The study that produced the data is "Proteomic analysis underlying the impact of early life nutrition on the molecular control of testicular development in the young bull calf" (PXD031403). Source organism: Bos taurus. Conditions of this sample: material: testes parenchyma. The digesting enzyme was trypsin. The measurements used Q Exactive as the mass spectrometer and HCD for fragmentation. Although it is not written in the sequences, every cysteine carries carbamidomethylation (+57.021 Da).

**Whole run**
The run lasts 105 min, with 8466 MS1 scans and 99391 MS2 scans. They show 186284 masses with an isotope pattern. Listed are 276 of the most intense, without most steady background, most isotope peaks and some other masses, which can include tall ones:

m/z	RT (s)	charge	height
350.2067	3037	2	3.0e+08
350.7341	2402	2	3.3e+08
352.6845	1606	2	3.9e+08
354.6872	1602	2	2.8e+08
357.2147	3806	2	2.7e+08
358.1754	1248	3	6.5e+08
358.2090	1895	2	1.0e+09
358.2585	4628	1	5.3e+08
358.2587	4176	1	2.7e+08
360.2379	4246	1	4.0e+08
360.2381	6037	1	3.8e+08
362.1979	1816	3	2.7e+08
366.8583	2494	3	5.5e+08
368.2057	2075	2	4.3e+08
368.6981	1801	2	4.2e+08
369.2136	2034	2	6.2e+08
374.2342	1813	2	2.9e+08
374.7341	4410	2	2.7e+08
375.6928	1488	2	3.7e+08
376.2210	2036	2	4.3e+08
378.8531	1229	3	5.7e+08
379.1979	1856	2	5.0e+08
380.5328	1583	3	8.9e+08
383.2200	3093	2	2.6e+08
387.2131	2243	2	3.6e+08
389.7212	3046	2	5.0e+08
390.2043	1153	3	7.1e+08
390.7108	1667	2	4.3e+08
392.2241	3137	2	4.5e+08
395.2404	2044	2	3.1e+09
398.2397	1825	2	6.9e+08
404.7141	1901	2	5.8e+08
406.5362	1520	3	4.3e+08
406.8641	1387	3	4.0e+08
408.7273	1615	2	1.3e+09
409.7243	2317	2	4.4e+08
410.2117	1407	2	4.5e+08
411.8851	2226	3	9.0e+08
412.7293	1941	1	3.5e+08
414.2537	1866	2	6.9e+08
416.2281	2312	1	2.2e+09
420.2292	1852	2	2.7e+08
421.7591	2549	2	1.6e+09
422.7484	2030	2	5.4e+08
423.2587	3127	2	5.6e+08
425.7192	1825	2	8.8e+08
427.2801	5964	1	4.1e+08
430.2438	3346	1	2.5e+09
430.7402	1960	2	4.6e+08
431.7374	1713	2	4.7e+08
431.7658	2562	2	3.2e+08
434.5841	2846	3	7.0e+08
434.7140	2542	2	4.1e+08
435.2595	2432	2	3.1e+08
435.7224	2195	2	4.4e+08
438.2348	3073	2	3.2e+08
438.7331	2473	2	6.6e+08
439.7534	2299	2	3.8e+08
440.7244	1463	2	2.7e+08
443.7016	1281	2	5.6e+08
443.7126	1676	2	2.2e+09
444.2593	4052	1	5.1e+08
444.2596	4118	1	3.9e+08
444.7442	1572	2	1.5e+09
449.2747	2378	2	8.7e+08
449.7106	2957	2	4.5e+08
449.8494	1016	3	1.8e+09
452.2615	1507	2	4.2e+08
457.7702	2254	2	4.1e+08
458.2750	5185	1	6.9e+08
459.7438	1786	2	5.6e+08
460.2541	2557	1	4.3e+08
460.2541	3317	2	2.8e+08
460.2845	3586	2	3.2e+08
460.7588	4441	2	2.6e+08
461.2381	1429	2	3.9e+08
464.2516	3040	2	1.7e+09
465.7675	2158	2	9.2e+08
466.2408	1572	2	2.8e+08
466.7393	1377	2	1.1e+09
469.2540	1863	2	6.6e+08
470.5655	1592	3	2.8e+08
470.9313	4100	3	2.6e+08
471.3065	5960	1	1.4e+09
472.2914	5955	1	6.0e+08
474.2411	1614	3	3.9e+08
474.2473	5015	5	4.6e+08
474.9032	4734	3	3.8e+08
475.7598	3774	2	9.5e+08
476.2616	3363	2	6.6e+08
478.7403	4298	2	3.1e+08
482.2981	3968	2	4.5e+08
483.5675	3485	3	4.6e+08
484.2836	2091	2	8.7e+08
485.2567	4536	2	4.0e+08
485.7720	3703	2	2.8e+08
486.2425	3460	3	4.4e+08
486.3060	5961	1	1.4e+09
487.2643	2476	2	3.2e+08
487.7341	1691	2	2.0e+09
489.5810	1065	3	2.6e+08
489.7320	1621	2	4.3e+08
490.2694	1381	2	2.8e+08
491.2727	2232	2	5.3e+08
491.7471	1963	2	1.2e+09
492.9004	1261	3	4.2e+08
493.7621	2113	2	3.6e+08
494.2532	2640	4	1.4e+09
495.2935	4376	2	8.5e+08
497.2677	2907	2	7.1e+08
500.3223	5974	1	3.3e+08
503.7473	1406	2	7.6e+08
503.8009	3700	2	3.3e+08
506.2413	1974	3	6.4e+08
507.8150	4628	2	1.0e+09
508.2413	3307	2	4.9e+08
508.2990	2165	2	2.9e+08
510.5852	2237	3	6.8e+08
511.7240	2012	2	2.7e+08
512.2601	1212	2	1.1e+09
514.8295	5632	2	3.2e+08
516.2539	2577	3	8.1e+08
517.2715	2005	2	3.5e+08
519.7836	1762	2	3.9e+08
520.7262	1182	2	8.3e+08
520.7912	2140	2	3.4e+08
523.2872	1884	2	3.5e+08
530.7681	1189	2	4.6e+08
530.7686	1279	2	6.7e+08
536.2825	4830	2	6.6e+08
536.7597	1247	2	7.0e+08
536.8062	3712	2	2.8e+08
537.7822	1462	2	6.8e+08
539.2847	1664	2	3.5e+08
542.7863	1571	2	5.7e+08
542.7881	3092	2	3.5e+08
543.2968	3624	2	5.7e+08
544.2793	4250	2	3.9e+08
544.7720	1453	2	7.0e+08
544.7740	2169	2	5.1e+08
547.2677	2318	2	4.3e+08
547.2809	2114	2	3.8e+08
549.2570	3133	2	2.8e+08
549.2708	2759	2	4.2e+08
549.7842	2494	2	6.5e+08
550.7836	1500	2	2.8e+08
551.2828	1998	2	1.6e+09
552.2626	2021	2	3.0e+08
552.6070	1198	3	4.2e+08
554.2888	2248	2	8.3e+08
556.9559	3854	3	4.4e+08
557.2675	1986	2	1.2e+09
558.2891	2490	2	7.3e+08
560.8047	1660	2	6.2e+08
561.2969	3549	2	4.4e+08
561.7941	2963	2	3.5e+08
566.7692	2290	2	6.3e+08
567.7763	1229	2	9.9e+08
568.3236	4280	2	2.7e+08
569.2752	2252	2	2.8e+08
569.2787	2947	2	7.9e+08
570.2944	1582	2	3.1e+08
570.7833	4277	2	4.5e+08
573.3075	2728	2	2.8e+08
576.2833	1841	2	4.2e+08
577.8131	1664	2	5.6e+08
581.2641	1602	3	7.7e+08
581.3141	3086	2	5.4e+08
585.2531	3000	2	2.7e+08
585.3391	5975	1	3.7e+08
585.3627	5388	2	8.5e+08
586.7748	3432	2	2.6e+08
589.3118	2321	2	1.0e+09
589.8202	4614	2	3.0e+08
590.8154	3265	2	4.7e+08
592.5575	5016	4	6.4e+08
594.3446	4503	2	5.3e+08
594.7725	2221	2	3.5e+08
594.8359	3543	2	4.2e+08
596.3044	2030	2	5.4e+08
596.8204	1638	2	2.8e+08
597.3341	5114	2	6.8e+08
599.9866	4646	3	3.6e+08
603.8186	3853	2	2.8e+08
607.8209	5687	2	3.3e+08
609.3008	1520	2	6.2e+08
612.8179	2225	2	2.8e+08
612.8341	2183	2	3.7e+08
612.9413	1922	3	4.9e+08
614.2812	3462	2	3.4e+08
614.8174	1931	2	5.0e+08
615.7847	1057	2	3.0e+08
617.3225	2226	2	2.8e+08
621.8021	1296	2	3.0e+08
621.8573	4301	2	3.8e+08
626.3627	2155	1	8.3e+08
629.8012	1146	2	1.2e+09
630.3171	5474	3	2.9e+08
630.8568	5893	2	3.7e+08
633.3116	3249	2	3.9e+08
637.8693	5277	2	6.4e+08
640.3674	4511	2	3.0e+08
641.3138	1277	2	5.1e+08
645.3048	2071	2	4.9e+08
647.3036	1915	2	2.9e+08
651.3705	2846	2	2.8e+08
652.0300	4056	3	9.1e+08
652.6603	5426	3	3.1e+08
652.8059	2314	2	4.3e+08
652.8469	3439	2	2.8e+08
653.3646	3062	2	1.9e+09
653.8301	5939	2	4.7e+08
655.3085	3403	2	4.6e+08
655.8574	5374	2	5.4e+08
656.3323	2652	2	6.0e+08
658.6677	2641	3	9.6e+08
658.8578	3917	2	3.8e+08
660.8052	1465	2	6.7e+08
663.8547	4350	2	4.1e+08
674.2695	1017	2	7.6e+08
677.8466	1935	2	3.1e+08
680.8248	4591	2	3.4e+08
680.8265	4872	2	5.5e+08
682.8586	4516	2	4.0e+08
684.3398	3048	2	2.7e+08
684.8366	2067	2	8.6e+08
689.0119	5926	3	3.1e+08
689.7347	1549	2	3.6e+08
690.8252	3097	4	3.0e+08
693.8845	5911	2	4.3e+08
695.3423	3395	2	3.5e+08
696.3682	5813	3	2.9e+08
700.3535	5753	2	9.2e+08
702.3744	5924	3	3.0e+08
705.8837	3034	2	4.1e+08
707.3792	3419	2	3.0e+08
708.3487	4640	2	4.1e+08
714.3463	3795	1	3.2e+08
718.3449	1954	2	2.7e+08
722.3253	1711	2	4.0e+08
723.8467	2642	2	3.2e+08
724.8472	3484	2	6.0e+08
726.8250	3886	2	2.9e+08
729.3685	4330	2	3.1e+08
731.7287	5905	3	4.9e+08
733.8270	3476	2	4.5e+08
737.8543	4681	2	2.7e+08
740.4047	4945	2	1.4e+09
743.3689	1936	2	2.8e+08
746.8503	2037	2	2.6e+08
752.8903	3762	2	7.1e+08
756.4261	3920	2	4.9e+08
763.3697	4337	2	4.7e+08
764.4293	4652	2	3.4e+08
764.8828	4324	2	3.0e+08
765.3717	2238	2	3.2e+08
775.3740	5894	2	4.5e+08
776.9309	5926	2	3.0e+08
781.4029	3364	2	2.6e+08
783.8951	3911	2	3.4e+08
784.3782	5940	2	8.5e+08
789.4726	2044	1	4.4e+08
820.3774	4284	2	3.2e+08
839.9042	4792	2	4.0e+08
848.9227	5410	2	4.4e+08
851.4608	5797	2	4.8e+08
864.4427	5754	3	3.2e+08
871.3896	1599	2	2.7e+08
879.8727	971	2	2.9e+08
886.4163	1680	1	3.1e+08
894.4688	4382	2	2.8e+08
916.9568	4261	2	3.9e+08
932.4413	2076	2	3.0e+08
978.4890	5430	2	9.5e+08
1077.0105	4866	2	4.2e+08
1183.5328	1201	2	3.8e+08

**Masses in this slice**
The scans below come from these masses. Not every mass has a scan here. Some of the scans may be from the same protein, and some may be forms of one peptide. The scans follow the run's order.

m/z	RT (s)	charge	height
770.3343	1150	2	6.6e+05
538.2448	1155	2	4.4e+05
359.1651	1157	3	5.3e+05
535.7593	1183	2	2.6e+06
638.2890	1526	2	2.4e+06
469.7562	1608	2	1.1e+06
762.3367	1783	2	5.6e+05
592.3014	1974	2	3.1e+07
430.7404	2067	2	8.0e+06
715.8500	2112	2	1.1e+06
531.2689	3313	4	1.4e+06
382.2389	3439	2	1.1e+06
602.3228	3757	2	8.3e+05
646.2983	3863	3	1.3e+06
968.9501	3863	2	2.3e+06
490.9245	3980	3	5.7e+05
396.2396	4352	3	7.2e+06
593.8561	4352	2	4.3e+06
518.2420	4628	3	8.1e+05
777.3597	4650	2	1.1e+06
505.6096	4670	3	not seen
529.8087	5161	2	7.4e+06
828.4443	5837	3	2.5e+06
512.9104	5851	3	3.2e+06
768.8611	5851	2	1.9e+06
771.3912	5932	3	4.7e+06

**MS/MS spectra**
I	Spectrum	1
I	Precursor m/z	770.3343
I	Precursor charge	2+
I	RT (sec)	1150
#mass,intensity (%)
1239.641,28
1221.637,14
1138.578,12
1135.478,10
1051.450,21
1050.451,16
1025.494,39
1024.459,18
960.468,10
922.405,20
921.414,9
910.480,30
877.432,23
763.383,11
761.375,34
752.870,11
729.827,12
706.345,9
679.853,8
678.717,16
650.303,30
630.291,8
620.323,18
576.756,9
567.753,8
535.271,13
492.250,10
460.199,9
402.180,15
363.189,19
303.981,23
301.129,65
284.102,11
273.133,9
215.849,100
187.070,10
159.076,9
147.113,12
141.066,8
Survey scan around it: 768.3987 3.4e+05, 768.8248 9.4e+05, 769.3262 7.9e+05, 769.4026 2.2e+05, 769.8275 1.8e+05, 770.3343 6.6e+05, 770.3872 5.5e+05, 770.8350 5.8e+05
Assignments:
147.113 y1 +K
363.189 y3 +SE
535.271 y5 +TA
650.303 y6 +D
763.383 y7 +L
877.432 y8 +N
1024.459 y9 +M[Oxidation]
576.756 y10(2+) +Q
187.070 b2 +GE
960.468 y9-CH4SO
1135.478 y10-NH3
567.753 y10-H2O(2+)
159.076 a2
Candidates:
  GESNQM[Oxidation]NLDTASEK - confident
From: E3 ubiquitin-protein ligase RING2 (RNF2, A0AAA9S4U6)

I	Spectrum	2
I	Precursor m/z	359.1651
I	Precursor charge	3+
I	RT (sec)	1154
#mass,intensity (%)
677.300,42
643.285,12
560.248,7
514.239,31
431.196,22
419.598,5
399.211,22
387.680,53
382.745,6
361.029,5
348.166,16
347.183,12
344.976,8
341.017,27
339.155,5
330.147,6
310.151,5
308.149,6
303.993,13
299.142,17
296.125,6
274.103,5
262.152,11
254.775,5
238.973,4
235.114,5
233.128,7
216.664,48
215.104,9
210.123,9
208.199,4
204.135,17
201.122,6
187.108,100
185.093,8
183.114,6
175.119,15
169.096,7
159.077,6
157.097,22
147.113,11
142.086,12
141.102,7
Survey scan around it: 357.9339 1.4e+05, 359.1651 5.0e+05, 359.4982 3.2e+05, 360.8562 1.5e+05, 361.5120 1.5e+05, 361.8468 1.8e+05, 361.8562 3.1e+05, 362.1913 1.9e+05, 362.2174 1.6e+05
Assignments:
175.119 y1 +R
262.152 y2 +S
399.211 y3 +H
514.239 y4 +D
677.300 y5 +Y
339.155 y5(2+)
387.680 y6(2+) +P
431.196 y7(2+) +S
215.104 b2 +DV
330.147 y5-H2O(2+)
187.108 a2
157.097 internal SP-CO
185.093 internal SP
Candidates:
  DVSPYDHSR - confident
From: Tyrosine-protein phosphatase non-receptor type (PTPN2, A0AAA9TAZ9)

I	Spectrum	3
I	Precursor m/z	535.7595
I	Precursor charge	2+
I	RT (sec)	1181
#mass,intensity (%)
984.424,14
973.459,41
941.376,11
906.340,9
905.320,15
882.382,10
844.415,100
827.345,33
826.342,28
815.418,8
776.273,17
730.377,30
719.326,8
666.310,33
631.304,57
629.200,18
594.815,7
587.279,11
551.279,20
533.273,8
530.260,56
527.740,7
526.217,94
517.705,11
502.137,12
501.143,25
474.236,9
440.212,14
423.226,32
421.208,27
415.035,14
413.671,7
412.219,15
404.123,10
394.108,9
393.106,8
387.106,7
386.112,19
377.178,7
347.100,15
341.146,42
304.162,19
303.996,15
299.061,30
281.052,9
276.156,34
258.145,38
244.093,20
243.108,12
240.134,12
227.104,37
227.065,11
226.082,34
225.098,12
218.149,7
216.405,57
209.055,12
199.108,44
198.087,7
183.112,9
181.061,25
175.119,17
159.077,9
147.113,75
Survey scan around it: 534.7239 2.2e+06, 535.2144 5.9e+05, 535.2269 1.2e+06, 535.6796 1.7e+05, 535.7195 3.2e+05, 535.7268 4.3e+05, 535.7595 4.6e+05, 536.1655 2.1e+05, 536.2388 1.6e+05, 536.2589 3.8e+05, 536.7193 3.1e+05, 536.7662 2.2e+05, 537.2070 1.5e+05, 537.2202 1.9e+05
Assignments:
175.119 y1 +R
304.162 y2 +E
530.260 y4 +PE
631.304 y5 +T
730.377 y6 +V
844.415 y7 +N
973.459 y8 +E
227.104 b2 +PE
341.146 b3 +N
440.212 b4 +V
199.108 a2
412.219 a4
Candidates:
  PENVTPEER - confident
From: Serpin A3-8 (SERPINA3-8, A6QPQ2)

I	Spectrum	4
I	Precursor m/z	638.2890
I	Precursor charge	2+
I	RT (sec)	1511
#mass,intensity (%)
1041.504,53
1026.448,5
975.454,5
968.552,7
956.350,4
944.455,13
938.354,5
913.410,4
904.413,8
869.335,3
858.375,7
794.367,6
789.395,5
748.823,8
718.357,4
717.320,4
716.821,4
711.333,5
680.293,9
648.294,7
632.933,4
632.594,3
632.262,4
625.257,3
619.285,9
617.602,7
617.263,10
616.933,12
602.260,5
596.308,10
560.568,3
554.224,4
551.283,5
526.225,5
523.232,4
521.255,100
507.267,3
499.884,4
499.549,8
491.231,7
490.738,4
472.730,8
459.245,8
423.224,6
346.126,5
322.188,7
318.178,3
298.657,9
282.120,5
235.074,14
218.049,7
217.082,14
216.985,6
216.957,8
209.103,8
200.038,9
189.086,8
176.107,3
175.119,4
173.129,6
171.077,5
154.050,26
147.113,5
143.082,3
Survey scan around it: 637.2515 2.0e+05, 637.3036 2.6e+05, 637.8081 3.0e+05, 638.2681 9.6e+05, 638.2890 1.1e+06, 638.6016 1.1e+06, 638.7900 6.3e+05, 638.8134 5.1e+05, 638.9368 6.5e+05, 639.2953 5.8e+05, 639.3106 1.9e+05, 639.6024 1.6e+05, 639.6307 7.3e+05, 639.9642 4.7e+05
Assignments:
147.113 y1 +K
491.231 y4 +PSC
619.285 y5 +Q
944.455 y8 +PLD
472.730 y8(2+)
1041.504 y9 +P
521.255 y9(2+)
235.074 b2 +SM[Oxidation]
602.260 y5-NH3
171.077 b2-CH4SO
423.224 internal PPLD
551.283 internal PPLDQ
Candidates:
  SM[Oxidation]PPLDQPSCK - confident
From: Endophilin-A2 (SH3GL1, Q2KJA1)

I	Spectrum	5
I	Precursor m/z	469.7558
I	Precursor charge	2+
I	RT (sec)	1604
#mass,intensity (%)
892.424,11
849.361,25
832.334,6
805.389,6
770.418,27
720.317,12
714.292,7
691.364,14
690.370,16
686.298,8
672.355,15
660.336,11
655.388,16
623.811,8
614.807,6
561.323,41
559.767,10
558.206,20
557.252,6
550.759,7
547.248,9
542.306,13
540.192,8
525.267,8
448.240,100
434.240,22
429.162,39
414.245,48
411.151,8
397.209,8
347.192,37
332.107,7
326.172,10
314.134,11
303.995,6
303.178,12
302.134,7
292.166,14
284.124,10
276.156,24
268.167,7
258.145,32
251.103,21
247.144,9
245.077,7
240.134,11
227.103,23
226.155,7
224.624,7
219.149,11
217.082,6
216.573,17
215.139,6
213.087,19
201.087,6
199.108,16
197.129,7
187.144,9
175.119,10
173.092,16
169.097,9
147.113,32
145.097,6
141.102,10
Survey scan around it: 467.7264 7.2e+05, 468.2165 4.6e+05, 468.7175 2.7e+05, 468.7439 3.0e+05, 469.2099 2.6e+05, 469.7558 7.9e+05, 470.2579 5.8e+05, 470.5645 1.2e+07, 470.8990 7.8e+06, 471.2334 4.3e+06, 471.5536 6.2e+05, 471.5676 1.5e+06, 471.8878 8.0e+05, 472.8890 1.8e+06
Assignments:
175.119 y1 +R
414.245 y4 +PAA
542.306 y5 +Q
655.388 y6 +L
770.418 y7 +D
434.240 y8(2+) +P
169.097 b2 +AP
284.124 b3 +D
397.209 b4 +L
525.267 b5 +Q
141.102 a2
Candidates:
  APDLQPAAR - confident
From: Transmembrane protein 157 (FAM174A, G3MYS9)

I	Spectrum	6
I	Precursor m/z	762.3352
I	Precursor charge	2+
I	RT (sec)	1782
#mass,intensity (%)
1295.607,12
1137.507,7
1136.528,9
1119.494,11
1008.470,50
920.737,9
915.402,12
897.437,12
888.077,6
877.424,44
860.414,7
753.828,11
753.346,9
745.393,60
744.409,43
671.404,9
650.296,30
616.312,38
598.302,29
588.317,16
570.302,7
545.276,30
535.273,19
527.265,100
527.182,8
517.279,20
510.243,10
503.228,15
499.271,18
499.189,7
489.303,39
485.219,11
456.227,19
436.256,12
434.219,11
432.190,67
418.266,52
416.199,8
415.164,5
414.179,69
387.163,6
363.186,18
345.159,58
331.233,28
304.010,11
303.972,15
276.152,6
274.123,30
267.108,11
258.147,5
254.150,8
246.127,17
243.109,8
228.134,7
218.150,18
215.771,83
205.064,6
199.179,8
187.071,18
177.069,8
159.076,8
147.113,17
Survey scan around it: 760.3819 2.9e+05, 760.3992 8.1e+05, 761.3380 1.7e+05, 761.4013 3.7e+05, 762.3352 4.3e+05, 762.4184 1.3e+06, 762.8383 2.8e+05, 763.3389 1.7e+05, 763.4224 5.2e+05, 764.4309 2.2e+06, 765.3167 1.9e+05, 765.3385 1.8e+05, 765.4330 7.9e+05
Relative to scan 1, the neutral mass is about 16.00 Da lighter. Shared peaks include scan 1's b2, y1, y3, y5, y6 and y8. Moved by the same mass: that scan's y9 to 1008.470.
Assignments:
147.113 y1 +K
276.152 y2 +E
363.186 y3 +S
434.219 y4 +A
535.273 y5 +T
650.296 y6 +D
877.424 y8 +NL
1008.470 y9 +M
1136.528 y10 +Q
187.071 b2 +GE
258.147 y2-H2O
860.414 y8-NH3
1119.494 y10-NH3
159.076 a2
753.828 precursor-NH3(2+)
Candidates:
  GESNQMNLDTASEK - confident
From: E3 ubiquitin-protein ligase RING2 (RNF2, A0AAA9S4U6)

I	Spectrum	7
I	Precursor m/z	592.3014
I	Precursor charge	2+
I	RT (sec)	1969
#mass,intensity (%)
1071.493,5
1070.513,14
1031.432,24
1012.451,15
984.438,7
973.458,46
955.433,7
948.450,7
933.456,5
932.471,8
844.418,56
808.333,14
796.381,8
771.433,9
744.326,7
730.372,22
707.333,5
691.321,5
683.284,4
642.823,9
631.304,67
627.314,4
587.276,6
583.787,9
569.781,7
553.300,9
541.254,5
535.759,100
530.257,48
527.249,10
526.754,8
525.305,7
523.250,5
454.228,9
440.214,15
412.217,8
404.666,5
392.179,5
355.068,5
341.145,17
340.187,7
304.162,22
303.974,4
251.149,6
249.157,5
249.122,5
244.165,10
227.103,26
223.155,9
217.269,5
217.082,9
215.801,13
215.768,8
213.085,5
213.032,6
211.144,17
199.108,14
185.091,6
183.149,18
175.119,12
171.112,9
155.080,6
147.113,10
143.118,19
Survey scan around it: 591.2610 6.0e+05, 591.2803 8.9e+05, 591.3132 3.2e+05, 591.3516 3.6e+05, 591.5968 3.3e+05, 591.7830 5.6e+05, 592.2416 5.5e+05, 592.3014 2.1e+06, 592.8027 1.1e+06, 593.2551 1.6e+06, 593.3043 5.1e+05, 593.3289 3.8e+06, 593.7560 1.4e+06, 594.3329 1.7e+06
Relative to scan 3, the neutral mass is about 113.08 Da heavier. Shared peaks include scan 3's y1, y2, y4, y5, y6, y7 and y8. Shifted by that mass: that scan's b2 to 340.187 (b3 here), b3 to 454.228 (b4 here), b4 to 553.300 (b5 here).
Assignments:
175.119 y1 +R
304.162 y2 +E
530.257 y4 +PE
631.304 y5 +T
730.372 y6 +V
844.418 y7 +N
973.458 y8 +E
1070.513 y9 +P
535.759 y9(2+)
211.144 b2 +LP
340.187 b3 +E
454.228 b4 +N
553.300 b5 +V
526.754 y9-H2O(2+)
527.249 y9-NH3(2+)
183.149 a2
525.305 a5
583.787 precursor-NH3(2+)
171.112 internal TP-CO
199.108 internal TP
227.103 internal PE
341.145 internal PEN
412.217 internal NVTP
440.214 internal PENV
Candidates:
  LPENVTPEER - confident
From: Serpin A3-8 (SERPINA3-8, A6QPQ2)

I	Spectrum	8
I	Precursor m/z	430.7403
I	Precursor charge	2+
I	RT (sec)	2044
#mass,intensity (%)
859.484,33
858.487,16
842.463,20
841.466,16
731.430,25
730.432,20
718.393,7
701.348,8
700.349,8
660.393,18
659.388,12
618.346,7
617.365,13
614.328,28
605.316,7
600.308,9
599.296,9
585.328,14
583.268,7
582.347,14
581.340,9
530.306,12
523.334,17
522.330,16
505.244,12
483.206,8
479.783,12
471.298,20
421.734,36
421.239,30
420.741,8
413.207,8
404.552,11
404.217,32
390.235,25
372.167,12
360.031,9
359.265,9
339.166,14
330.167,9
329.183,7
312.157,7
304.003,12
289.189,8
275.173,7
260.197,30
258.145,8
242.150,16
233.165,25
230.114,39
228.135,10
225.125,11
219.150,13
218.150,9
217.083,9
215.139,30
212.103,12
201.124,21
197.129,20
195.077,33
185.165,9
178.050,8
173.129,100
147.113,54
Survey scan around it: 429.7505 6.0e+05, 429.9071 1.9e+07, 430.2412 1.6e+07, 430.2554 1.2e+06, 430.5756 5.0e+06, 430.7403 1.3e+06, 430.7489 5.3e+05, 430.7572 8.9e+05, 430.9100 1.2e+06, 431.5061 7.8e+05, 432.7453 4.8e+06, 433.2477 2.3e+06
Assignments:
147.113 y1 +K
731.430 y7
217.083 b2 +ES
330.167 b3 +L
585.328 b6 +AAI
258.145 y2-H2O
312.157 b3-H2O
421.734 precursor-H2O(2+)
Candidates:
  ESLAAIEK - leaning
  EITIEQK - doubtful
The fragments do not clearly separate these candidates.
From: Sodium channel protein (SCN5A, F1MHP0), if the peptide is right
Probable second peptide in the scan: TQTVQAHYVLK, 3+, precursor 429.91. Ions: b2 230.114, y2 260.197, y3 359.265, y4 522.330, y5 659.388, y6 730.432, y7 858.487

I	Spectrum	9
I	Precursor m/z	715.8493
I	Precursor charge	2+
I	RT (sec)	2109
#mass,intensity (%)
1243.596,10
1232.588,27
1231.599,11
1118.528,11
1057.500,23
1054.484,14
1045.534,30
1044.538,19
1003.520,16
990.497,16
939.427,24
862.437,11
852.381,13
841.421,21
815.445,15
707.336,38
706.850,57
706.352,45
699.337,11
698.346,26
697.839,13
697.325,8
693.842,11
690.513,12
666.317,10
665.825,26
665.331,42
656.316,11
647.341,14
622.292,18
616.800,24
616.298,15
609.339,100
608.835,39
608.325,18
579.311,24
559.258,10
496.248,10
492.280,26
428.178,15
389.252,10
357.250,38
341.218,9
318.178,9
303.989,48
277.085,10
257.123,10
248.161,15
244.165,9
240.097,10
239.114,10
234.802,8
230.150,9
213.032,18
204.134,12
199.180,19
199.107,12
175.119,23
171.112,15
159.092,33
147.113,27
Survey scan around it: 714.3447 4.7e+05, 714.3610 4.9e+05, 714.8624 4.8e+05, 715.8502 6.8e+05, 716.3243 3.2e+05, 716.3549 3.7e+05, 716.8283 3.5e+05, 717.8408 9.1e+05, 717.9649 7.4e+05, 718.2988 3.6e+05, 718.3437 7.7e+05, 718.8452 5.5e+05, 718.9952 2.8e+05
Assignments:
147.113 y1 +K
248.161 y2 +T
492.280 y4 +PF
579.311 y5 +S
815.445 y7 +VH
1003.520 y9 +ST
1232.588 y11 +ND
616.800 y11(2+)
665.331 y12(2+) +P
199.107 b2 +TP
428.178 b4 +ND
852.381 b8
939.427 b9 +S
230.150 y2-H2O
699.337 y6-NH3
656.316 y12-H2O(2+)
697.325 b7-H2O
171.112 a2
706.850 precursor-H2O(2+)
707.336 precursor-NH3(2+)
Candidates:
  TPNDSTVHSPFTK - confident
From: Ubiquitin associated protein 2 like (UBAP2L, A0AAA9TFY7)

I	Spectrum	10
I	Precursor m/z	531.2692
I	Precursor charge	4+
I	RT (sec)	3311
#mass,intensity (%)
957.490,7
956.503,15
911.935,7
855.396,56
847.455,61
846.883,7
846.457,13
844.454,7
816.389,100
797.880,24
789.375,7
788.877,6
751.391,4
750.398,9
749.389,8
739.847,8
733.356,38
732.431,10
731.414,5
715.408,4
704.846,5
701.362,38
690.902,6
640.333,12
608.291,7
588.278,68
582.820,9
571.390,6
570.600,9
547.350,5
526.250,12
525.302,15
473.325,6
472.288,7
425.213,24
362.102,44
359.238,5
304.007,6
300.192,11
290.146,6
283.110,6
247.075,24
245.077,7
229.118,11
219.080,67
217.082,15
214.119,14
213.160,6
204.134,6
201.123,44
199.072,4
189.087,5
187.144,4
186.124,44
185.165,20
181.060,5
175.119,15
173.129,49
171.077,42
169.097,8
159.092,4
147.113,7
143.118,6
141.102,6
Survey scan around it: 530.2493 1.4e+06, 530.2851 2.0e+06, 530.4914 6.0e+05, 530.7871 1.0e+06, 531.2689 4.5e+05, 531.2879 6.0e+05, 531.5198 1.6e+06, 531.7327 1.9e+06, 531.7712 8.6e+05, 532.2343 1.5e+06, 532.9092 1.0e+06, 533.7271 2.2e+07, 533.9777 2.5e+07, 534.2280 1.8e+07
Assignments:
175.119 y1 +R
472.288 y4 +PLS
525.302 y10(2+)
582.820 y11(2+) +D
640.333 y12(2+) +D
704.846 y13(2+) +E
733.356 y14(2+) +G
797.880 y15(2+) +E
855.396 y16(2+) +D
570.600 y16(3+)
911.935 y17(2+) +I
608.291 y17(3+)
201.123 b2 +SL
300.192 b3 +V
788.877 y15-H2O(2+)
789.375 y15-NH3(2+)
846.883 y16-NH3(2+)
173.129 a2
Candidates:
  SLVIDEGEDDLGRGGHPLSR - confident
From: Superoxide dismutase [Cu-Zn] (CCS, A0AAA9TPX1)
Probable second peptide in the scan: DMDLYSYR, 2+, precursor 531.73. Ions: b2 247.075, b3 362.102, y3 425.213, y4 588.278, y5 701.362, y6 816.389

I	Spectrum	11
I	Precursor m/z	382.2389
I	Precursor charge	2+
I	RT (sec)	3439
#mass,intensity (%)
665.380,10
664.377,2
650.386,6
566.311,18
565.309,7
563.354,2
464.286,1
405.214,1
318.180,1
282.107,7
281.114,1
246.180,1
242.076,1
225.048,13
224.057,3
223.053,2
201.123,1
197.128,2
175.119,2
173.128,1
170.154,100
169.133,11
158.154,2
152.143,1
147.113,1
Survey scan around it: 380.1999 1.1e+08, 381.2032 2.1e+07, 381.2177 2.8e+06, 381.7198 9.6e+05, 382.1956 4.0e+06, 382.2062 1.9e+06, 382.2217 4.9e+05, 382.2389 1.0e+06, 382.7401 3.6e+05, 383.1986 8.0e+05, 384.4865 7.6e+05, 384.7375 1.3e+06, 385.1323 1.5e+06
Assignments:
147.113 y1 +K
246.180 y2 +V
464.286 y4 +FA
563.354 y5 +V
650.386 y6 +S
201.123 b2 +IS
173.128 a2
Candidates:
  ISVFAVK - fairly confident
From: Dystrobrevin alpha (DTNA, A0A3Q1MGW6)

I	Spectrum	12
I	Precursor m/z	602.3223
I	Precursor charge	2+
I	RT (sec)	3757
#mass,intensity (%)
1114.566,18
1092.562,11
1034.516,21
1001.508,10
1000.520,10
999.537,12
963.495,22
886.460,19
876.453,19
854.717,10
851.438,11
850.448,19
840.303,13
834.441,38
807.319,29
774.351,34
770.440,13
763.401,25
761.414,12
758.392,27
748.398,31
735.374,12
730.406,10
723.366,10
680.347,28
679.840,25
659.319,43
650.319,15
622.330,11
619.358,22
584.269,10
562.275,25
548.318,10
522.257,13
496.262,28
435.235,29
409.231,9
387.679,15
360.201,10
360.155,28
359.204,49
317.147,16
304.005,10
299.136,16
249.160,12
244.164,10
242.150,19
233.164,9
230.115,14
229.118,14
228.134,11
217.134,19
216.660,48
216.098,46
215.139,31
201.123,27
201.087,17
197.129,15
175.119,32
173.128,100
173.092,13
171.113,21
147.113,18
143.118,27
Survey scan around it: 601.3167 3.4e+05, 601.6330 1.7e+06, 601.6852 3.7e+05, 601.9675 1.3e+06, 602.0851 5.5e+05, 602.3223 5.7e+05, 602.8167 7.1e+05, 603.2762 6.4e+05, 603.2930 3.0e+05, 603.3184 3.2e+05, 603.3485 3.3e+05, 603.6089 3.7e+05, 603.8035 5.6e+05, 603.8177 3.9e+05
Assignments:
175.119 y1 +R
435.235 y3 +PY
548.318 y4 +I
619.358 y5 +A
748.398 y6 +E
876.453 y7 +Q
229.118 b2 +LD
201.123 a2
Candidates:
  LDVQEAIPYR - fairly confident
From: NEDD4 binding protein 2 (N4BP2, E1BIJ5)
Probable second peptide in the scan: TNTQPFDLQVYHPSR, 3+, precursor 601.63. Ions: b2 216.098, b3 317.147, y3 359.204, y4 496.262, y6 758.392, y8 999.537, y9 1114.566

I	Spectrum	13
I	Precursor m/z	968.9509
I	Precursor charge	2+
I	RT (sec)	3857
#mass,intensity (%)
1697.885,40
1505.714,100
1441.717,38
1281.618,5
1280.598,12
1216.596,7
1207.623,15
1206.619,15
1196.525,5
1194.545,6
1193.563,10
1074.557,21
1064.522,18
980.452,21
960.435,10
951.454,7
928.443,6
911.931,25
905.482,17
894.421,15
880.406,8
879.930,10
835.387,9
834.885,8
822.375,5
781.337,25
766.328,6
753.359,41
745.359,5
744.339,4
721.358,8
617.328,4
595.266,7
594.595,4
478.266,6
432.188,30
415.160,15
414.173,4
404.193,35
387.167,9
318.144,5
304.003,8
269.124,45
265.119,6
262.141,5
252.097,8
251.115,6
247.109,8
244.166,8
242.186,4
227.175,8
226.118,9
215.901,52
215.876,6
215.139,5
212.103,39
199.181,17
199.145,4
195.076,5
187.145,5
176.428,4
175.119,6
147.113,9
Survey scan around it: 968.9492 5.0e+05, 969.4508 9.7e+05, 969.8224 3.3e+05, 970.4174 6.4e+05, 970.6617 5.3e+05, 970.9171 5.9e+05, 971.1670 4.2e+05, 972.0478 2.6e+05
Assignments:
175.119 y1 +R
595.266 y4 +CM[Oxidation]I
781.337 y6 +GE
894.421 y7 +L
1064.522 y9 +GL
1193.563 y10 +E
1280.598 y11 +S
1505.714 y13 +PQ
753.359 y13(2+)
834.885 y14(2+) +Y
911.931 y16(2+) +PG
212.103 b2 +NP
269.124 b3 +G
432.188 b4 +Y
744.339 b7 +PQS
1216.596 y11-CH4SO
1441.717 y13-CH4SO
721.358 y13-CH4SO(2+)
879.930 y16-CH4SO(2+)
195.076 b2-NH3
251.115 b3-H2O
252.097 b3-NH3
414.173 b4-H2O
415.160 b4-NH3
404.193 a4
960.435 precursor-NH3(2+)
199.181 internal LL-CO
226.118 internal PQ
227.175 internal LL
318.144 internal PGY
835.387 y14(2+) 13C
Candidates:
  NPGYPQSEGLLGECM[Oxidation]IR - confident
From: Endophilin-A2 (SH3GL1, Q2KJA1)

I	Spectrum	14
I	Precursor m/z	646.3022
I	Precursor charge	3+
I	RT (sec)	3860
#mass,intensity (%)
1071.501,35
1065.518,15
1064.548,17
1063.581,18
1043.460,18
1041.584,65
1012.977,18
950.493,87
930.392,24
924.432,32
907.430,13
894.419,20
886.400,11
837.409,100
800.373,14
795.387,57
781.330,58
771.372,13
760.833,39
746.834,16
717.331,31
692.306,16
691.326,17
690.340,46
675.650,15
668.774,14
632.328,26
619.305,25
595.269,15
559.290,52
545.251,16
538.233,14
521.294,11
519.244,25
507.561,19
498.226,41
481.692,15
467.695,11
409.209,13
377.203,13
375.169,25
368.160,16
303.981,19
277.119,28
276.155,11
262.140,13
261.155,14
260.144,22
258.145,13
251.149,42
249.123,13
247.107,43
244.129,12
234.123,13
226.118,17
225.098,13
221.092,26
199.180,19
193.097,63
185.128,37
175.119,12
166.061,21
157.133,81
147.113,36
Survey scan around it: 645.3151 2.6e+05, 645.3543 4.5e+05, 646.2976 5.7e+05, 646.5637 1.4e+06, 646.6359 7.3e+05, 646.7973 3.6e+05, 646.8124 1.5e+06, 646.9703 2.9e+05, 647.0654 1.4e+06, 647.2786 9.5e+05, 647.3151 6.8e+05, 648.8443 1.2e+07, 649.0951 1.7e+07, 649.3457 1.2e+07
Same neutral mass as scan 13, at another charge and at about the same time. Recurring here: that scan's y1, y4, y6 and y7.
Assignments:
175.119 y1 +R
595.269 y4 +CM[Oxidation]I
781.330 y6 +GE
894.419 y7 +L
930.392 b9
717.331 y6-CH4SO
Candidates:
  NPGYPQSEGLLGECM[Oxidation]IR - fairly confident
From: Endophilin-A2 (SH3GL1, Q2KJA1)
Probable second peptide in the scan: AIMKDPDDHTVCHLLFANQTEK, 4+, precursor 646.56. Ions: y1 147.113, b2 185.128, y2 276.155, y3 377.203, b5 559.290, y5 619.305, y6 690.340, b7 771.372, y7 837.409, b8 886.400, y8 950.493, y9 1063.581

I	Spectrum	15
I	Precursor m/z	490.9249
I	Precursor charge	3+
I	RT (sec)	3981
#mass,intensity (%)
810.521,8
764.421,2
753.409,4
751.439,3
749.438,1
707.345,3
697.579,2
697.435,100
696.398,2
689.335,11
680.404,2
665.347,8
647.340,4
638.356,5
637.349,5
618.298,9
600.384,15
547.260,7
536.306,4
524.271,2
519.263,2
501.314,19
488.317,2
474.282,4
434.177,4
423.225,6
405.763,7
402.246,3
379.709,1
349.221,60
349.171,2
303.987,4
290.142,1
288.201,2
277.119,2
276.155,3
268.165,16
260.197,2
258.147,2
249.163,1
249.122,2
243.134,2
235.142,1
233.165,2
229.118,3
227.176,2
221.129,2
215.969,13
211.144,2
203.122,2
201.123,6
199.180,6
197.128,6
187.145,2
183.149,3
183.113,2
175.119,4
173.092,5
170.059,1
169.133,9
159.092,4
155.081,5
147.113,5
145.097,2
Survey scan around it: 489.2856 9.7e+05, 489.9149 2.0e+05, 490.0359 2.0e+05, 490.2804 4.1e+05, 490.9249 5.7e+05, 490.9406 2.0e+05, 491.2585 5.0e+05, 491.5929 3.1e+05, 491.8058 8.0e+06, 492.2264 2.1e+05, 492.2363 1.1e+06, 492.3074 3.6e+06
Assignments:
147.113 y1 +K
276.155 y2 +E
423.225 y3 +F
536.306 y4 +I
665.347 y5 +E
764.421 y6 +V
707.345 b7
258.147 y2-H2O
647.340 y5-H2O
434.177 b4-H2O
547.260 b5-H2O
618.298 b6-H2O
689.335 b7-H2O
173.092 a2
Candidates:
  EANHLAAVEIFEK - confident
From: NEDD4 binding protein 2 (N4BP2, E1BIJ5)

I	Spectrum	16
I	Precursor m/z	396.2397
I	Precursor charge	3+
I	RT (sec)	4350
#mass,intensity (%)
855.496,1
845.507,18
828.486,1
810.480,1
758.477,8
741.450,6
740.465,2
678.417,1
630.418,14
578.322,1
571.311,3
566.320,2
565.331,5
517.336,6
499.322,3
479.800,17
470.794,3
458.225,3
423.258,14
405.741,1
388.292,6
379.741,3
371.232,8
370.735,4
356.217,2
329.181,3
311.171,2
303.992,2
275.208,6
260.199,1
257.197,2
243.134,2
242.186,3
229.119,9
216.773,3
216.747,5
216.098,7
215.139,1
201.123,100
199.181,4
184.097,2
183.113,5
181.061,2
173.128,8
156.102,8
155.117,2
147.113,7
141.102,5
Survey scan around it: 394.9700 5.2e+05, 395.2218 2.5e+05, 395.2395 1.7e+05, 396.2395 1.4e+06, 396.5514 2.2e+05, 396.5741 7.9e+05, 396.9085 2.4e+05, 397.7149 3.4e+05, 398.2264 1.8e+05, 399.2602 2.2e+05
Assignments:
147.113 y1 +K
275.208 y2 +K
388.292 y3 +I
517.336 y4 +E
630.418 y5 +L
758.477 y6 +Q
379.741 y6(2+)
845.507 y7 +S
423.258 y7(2+)
479.800 y8(2+) +L
229.119 b2 +DI
257.197 y2-H2O
499.322 y4-H2O
740.465 y6-H2O
741.450 y6-NH3
370.735 y6-H2O(2+)
371.232 y6-NH3(2+)
828.486 y7-NH3
470.794 y8-H2O(2+)
201.123 a2
215.139 internal LE-CO
216.098 internal SQ
242.186 internal IK
243.134 internal LE
311.171 internal LSQ-H2O
329.181 internal LSQ
356.217 internal LEI
458.225 internal SQLE
Candidates:
  DILSQLEIKK - confident
From: Serpin A3-8 (SERPINA3-8, A6QPQ2)

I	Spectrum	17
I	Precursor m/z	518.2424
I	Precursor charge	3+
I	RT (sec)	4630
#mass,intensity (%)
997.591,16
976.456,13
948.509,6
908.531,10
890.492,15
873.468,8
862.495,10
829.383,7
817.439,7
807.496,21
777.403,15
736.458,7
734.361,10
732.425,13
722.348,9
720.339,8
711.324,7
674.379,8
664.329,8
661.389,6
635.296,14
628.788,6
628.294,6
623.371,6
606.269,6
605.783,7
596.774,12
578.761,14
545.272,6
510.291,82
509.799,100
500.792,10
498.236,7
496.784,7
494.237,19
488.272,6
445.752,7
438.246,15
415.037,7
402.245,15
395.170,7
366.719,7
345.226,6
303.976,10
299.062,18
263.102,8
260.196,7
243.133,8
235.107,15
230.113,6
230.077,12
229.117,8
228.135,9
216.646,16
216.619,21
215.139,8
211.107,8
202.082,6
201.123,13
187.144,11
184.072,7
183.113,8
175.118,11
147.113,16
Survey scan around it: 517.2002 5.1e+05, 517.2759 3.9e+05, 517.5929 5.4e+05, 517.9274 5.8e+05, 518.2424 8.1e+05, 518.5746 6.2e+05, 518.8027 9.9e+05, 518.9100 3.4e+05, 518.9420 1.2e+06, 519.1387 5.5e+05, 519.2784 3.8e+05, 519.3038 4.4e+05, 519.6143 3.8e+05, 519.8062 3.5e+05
Assignments:
147.113 y1 +K
498.236 y4 +FM[Oxidation]G
635.296 y5 +H
734.361 y6 +V
605.783 y10(2+)
230.077 b2 +ND
817.439 y7-CH4SO
596.774 y10-H2O(2+)
711.324 y12-NH3(2+)
202.082 a2
Candidates:
  NDLEEAFVHFM[Oxidation]GK - fairly confident
From: ADP-dependent glucokinase (ADPGK, A2VE47)

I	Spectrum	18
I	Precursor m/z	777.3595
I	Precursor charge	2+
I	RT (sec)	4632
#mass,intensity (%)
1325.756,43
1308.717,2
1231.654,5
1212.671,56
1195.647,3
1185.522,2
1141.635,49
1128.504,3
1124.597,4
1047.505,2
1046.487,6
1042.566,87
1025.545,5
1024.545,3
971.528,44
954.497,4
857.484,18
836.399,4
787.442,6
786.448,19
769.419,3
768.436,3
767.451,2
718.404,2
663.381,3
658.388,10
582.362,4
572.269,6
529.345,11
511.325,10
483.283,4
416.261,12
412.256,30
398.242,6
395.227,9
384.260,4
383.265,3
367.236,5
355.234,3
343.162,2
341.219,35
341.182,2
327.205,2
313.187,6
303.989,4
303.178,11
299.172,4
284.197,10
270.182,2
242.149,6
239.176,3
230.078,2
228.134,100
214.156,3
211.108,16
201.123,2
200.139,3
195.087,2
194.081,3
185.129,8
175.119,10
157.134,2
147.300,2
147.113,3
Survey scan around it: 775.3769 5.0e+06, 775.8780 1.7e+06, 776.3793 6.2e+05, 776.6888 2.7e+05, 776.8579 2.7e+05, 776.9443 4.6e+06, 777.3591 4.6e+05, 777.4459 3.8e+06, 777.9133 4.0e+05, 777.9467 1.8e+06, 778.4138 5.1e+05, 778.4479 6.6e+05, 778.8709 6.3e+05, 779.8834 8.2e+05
Assignments: none made
Candidates: no confident match

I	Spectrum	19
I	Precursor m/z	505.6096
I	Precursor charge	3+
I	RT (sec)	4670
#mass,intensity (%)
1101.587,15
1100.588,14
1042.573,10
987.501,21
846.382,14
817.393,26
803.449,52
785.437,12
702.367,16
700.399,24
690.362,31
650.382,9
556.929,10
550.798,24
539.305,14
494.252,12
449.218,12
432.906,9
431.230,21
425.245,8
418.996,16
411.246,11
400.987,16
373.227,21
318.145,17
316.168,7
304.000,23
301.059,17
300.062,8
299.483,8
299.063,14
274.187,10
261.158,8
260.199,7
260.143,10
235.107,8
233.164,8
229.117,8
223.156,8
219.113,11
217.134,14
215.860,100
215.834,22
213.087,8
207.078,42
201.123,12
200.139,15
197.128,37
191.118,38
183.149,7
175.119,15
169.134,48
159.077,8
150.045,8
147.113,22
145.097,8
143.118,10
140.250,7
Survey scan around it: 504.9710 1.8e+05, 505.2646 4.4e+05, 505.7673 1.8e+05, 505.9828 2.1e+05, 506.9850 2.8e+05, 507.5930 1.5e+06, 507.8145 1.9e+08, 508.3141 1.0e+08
Assignments:
175.119 y1 +R
274.187 y2 +V
411.246 y3 +H
539.305 y4 +Q
702.367 y5 +Y
817.393 y6 +D
987.501 y8 +GI
494.252 y8(2+)
1100.588 y9 +L
550.798 y9(2+)
432.906 y11(3+) +PV
219.113 b2 +AF
316.168 b3 +P
191.118 a2
1101.587 y9 13C
Candidates:
  AFPVLGIDYQHVR - confident
From: Sodium/hydrogen exchanger 1 (SLC9A1, Q28036)

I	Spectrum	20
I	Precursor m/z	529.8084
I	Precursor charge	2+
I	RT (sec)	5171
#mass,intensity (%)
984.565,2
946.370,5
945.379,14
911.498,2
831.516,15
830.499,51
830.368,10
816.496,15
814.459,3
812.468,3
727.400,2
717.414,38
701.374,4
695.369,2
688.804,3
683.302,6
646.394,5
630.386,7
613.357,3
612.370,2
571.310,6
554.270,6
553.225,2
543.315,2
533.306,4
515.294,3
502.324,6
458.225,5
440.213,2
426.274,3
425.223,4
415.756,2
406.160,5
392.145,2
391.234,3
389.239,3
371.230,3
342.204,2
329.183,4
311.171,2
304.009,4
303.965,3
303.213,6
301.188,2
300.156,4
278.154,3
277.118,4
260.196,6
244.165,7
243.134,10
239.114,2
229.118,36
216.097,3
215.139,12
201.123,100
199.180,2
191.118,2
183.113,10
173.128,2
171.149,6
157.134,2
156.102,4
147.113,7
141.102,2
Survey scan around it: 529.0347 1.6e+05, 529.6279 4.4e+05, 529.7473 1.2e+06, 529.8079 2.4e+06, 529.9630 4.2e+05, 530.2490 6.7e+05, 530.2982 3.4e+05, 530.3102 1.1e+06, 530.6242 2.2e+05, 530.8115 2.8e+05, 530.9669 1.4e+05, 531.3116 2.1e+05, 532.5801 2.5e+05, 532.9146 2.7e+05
Against scan 16, this peptide measures about 128.10 Da lighter. The peaks in common include that scan's b2 and y1. Shifted by that mass: that scan's y3 to 260.196 (y2 here), y4 to 389.239 (y3 here), y5 to 502.324 (y4 here), y6 to 630.386 (y5 here), y7 to 717.414 (y6 here).
Assignments:
147.113 y1 +K
260.196 y2 +I
389.239 y3 +E
502.324 y4 +L
630.386 y5 +Q
717.414 y6 +S
830.499 y7 +L
415.756 y7(2+)
229.118 b2 +DI
342.204 b3 +L
371.230 y3-H2O
612.370 y5-H2O
613.357 y5-NH3
201.123 a2
215.139 internal LE-CO
216.097 internal SQ
243.134 internal LE
311.171 internal LSQ-H2O
329.183 internal LSQ
458.225 internal SQLE
Candidates:
  DILSQLEIK - confident
From: Serpin A3-8 (SERPINA3-8, A6QPQ2)

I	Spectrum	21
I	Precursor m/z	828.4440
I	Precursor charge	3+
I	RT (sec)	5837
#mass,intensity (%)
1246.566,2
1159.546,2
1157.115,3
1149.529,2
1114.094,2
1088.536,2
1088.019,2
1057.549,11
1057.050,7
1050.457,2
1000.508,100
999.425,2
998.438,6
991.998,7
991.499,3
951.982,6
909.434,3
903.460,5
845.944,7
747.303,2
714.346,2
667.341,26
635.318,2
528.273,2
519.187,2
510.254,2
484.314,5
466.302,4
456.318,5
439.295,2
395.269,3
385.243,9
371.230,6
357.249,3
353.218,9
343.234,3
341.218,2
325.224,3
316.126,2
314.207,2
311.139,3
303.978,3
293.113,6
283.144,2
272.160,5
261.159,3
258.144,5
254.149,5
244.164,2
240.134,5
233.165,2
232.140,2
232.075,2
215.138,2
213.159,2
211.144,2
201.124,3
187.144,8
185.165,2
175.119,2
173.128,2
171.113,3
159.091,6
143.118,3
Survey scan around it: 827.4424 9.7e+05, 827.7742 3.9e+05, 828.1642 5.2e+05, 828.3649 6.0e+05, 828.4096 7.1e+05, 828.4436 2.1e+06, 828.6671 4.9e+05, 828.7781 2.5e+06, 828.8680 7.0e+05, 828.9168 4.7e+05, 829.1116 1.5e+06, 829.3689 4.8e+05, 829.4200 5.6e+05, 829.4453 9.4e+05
Assignments:
175.119 y1 +R
845.944 y14(2+)
903.460 y15(2+) +D
951.982 y16(2+) +P
1000.508 y17(2+) +P
1057.050 y18(2+) +L
1157.115 y20(2+) +SL
171.113 b2 +VA
258.144 b3 +S
371.230 b4 +L
484.314 b5 +L
991.499 y17-H2O(2+)
991.998 y17-NH3(2+)
240.134 b3-H2O
353.218 b4-H2O
466.302 b5-H2O
143.118 a2
343.234 a4
456.318 a5
173.128 internal SL-CO
201.124 internal SL
211.144 internal LP
254.149 internal ASL-H2O
272.160 internal ASL
314.207 internal SLL
385.243 internal ASLL
1057.549 y18(2+) 13C
Candidates:
  VASLLPPDFQSSLERPELELSR - fairly confident
From: Apoptotic chromatin condensation inducer 1 (ACIN1, A0ABI0NNR2)

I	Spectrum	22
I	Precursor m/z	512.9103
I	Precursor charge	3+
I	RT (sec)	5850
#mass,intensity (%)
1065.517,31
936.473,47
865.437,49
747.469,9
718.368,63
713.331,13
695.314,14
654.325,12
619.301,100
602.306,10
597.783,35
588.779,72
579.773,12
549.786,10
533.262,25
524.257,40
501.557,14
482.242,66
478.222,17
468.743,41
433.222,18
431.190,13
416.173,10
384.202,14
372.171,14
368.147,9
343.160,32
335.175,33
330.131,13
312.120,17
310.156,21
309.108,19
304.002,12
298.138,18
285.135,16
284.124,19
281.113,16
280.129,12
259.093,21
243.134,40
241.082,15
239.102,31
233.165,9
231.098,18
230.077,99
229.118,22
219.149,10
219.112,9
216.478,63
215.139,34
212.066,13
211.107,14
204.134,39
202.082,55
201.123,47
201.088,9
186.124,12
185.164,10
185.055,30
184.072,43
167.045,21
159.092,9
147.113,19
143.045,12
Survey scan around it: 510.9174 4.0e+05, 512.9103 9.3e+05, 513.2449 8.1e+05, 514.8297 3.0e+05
Relative to scan 17, this peptide measures about 16.00 Da lighter. Shared peaks include that scan's b2 and y1. Shifted by that mass, divided by the ion's charge: that scan's y4 to 482.242, y5 to 619.301, y6 to 718.368, y10(2+) to 597.783.
Assignments:
147.113 y1 +K
204.134 y2 +G
335.175 y3 +M
482.242 y4 +F
619.301 y5 +H
310.156 y5(2+)
718.368 y6 +V
865.437 y7 +F
433.222 y7(2+)
936.473 y8 +A
468.743 y8(2+)
1065.517 y9 +E
533.262 y9(2+)
597.783 y10(2+) +E
654.325 y11(2+) +L
230.077 b2 +ND
343.160 b3 +L
186.124 y2-H2O
524.257 y9-H2O(2+)
588.779 y10-H2O(2+)
212.066 b2-H2O
202.082 a2
201.088 internal EA
201.123 internal DL-CO
215.139 internal LE-CO
219.112 internal AF
229.118 internal DL
231.098 internal EE-CO
241.082 internal EE-H2O
243.134 internal LE
259.093 internal EE
285.135 internal HF
312.120 internal EEA-H2O
330.131 internal EEA
384.202 internal FVH
416.173 internal HFM
Candidates:
  NDLEEAFVHFMGK - confident
From: ADP-dependent glucokinase (ADPGK, A2VE47)

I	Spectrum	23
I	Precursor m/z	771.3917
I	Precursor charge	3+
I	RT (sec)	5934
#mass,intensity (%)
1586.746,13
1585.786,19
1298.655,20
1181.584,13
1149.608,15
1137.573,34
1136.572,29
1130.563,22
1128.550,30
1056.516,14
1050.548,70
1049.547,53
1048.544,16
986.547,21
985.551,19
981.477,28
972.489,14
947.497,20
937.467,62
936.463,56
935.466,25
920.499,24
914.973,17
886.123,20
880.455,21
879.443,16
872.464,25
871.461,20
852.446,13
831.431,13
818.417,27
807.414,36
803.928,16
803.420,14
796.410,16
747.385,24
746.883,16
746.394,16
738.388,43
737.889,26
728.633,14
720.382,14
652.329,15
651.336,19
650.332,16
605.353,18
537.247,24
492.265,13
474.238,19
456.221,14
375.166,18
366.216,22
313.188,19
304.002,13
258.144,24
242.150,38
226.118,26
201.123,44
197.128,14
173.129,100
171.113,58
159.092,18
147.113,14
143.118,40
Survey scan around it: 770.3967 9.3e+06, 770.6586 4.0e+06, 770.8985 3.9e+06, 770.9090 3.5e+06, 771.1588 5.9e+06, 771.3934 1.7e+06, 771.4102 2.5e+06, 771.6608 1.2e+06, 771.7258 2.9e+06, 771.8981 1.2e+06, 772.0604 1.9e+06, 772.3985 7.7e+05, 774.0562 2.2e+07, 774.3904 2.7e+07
Assignments:
366.216 y3 +PHL
818.417 y7
981.477 y8 +Y
1128.550 y9 +F
1298.655 y11 +GL
1585.786 y14 +SAE
1056.516 y20(2+)
201.123 b2 +TV
258.144 b3 +G
796.410 b9-H2O
173.129 a2
Candidates:
  TVGLGDAISAEGLFYSEVHPHL - fairly confident
From: ADP-dependent glucokinase (ADPGK, A2VE47)

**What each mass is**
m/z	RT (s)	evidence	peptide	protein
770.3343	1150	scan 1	GESNQM[Oxidation]NLDTASEK	RNF2
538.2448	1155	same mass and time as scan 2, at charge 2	DVSPYDHSR	PTPN2
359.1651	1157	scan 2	DVSPYDHSR	PTPN2
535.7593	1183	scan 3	PENVTPEER	SERPINA3-8
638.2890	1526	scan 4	SM[Oxidation]PPLDQPSCK	SH3GL1
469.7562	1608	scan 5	APDLQPAAR	FAM174A
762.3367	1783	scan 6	GESNQMNLDTASEK	RNF2
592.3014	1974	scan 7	LPENVTPEER	SERPINA3-8
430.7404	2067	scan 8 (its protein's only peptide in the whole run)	ESLAAIEK (uncertain)	SCN5A, if the peptide is right (rests on one peptide)
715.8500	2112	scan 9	TPNDSTVHSPFTK	UBAP2L
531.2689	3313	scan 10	SLVIDEGEDDLGRGGHPLSR	CCS
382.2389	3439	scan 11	ISVFAVK	DTNA
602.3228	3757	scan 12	LDVQEAIPYR	N4BP2
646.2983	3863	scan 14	NPGYPQSEGLLGECM[Oxidation]IR	SH3GL1
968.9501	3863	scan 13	NPGYPQSEGLLGECM[Oxidation]IR	SH3GL1
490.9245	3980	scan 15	EANHLAAVEIFEK	N4BP2
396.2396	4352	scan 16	DILSQLEIKK	SERPINA3-8
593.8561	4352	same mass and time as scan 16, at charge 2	DILSQLEIKK	SERPINA3-8
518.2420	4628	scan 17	NDLEEAFVHFM[Oxidation]GK	ADPGK
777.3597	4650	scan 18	unlabelled	-
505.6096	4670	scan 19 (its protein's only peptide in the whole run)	AFPVLGIDYQHVR	SLC9A1 (rests on one peptide)
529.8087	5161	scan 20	DILSQLEIK	SERPINA3-8
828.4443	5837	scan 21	VASLLPPDFQSSLERPELELSR	ACIN1
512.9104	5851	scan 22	NDLEEAFVHFMGK	ADPGK
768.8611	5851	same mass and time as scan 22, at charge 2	NDLEEAFVHFMGK	ADPGK
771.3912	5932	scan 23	TVGLGDAISAEGLFYSEVHPHL	ADPGK

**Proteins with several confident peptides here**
- Scans 3, 7, 16 and 20: 4 peptides of Serpin A3-8 (SERPINA3-8, A6QPQ2). These scans cover residues 26-35 and 323-332 of its 418 residues.
- Scans 4, 13 and 14: 2 peptides of Endophilin-A2 (SH3GL1, Q2KJA1). These scans cover residues 83-99 and 302-312 of its 368 residues.
- Scans 12 and 15: 2 peptides of NEDD4 binding protein 2 (N4BP2, E1BIJ5). These scans cover residues 1057-1066 and 1665-1677 of its 1767 residues.
- Scans 17, 22 and 23: 2 peptides of ADP-dependent glucokinase (ADPGK, A2VE47). These scans cover residues 113-125 and 476-497 of its 497 residues.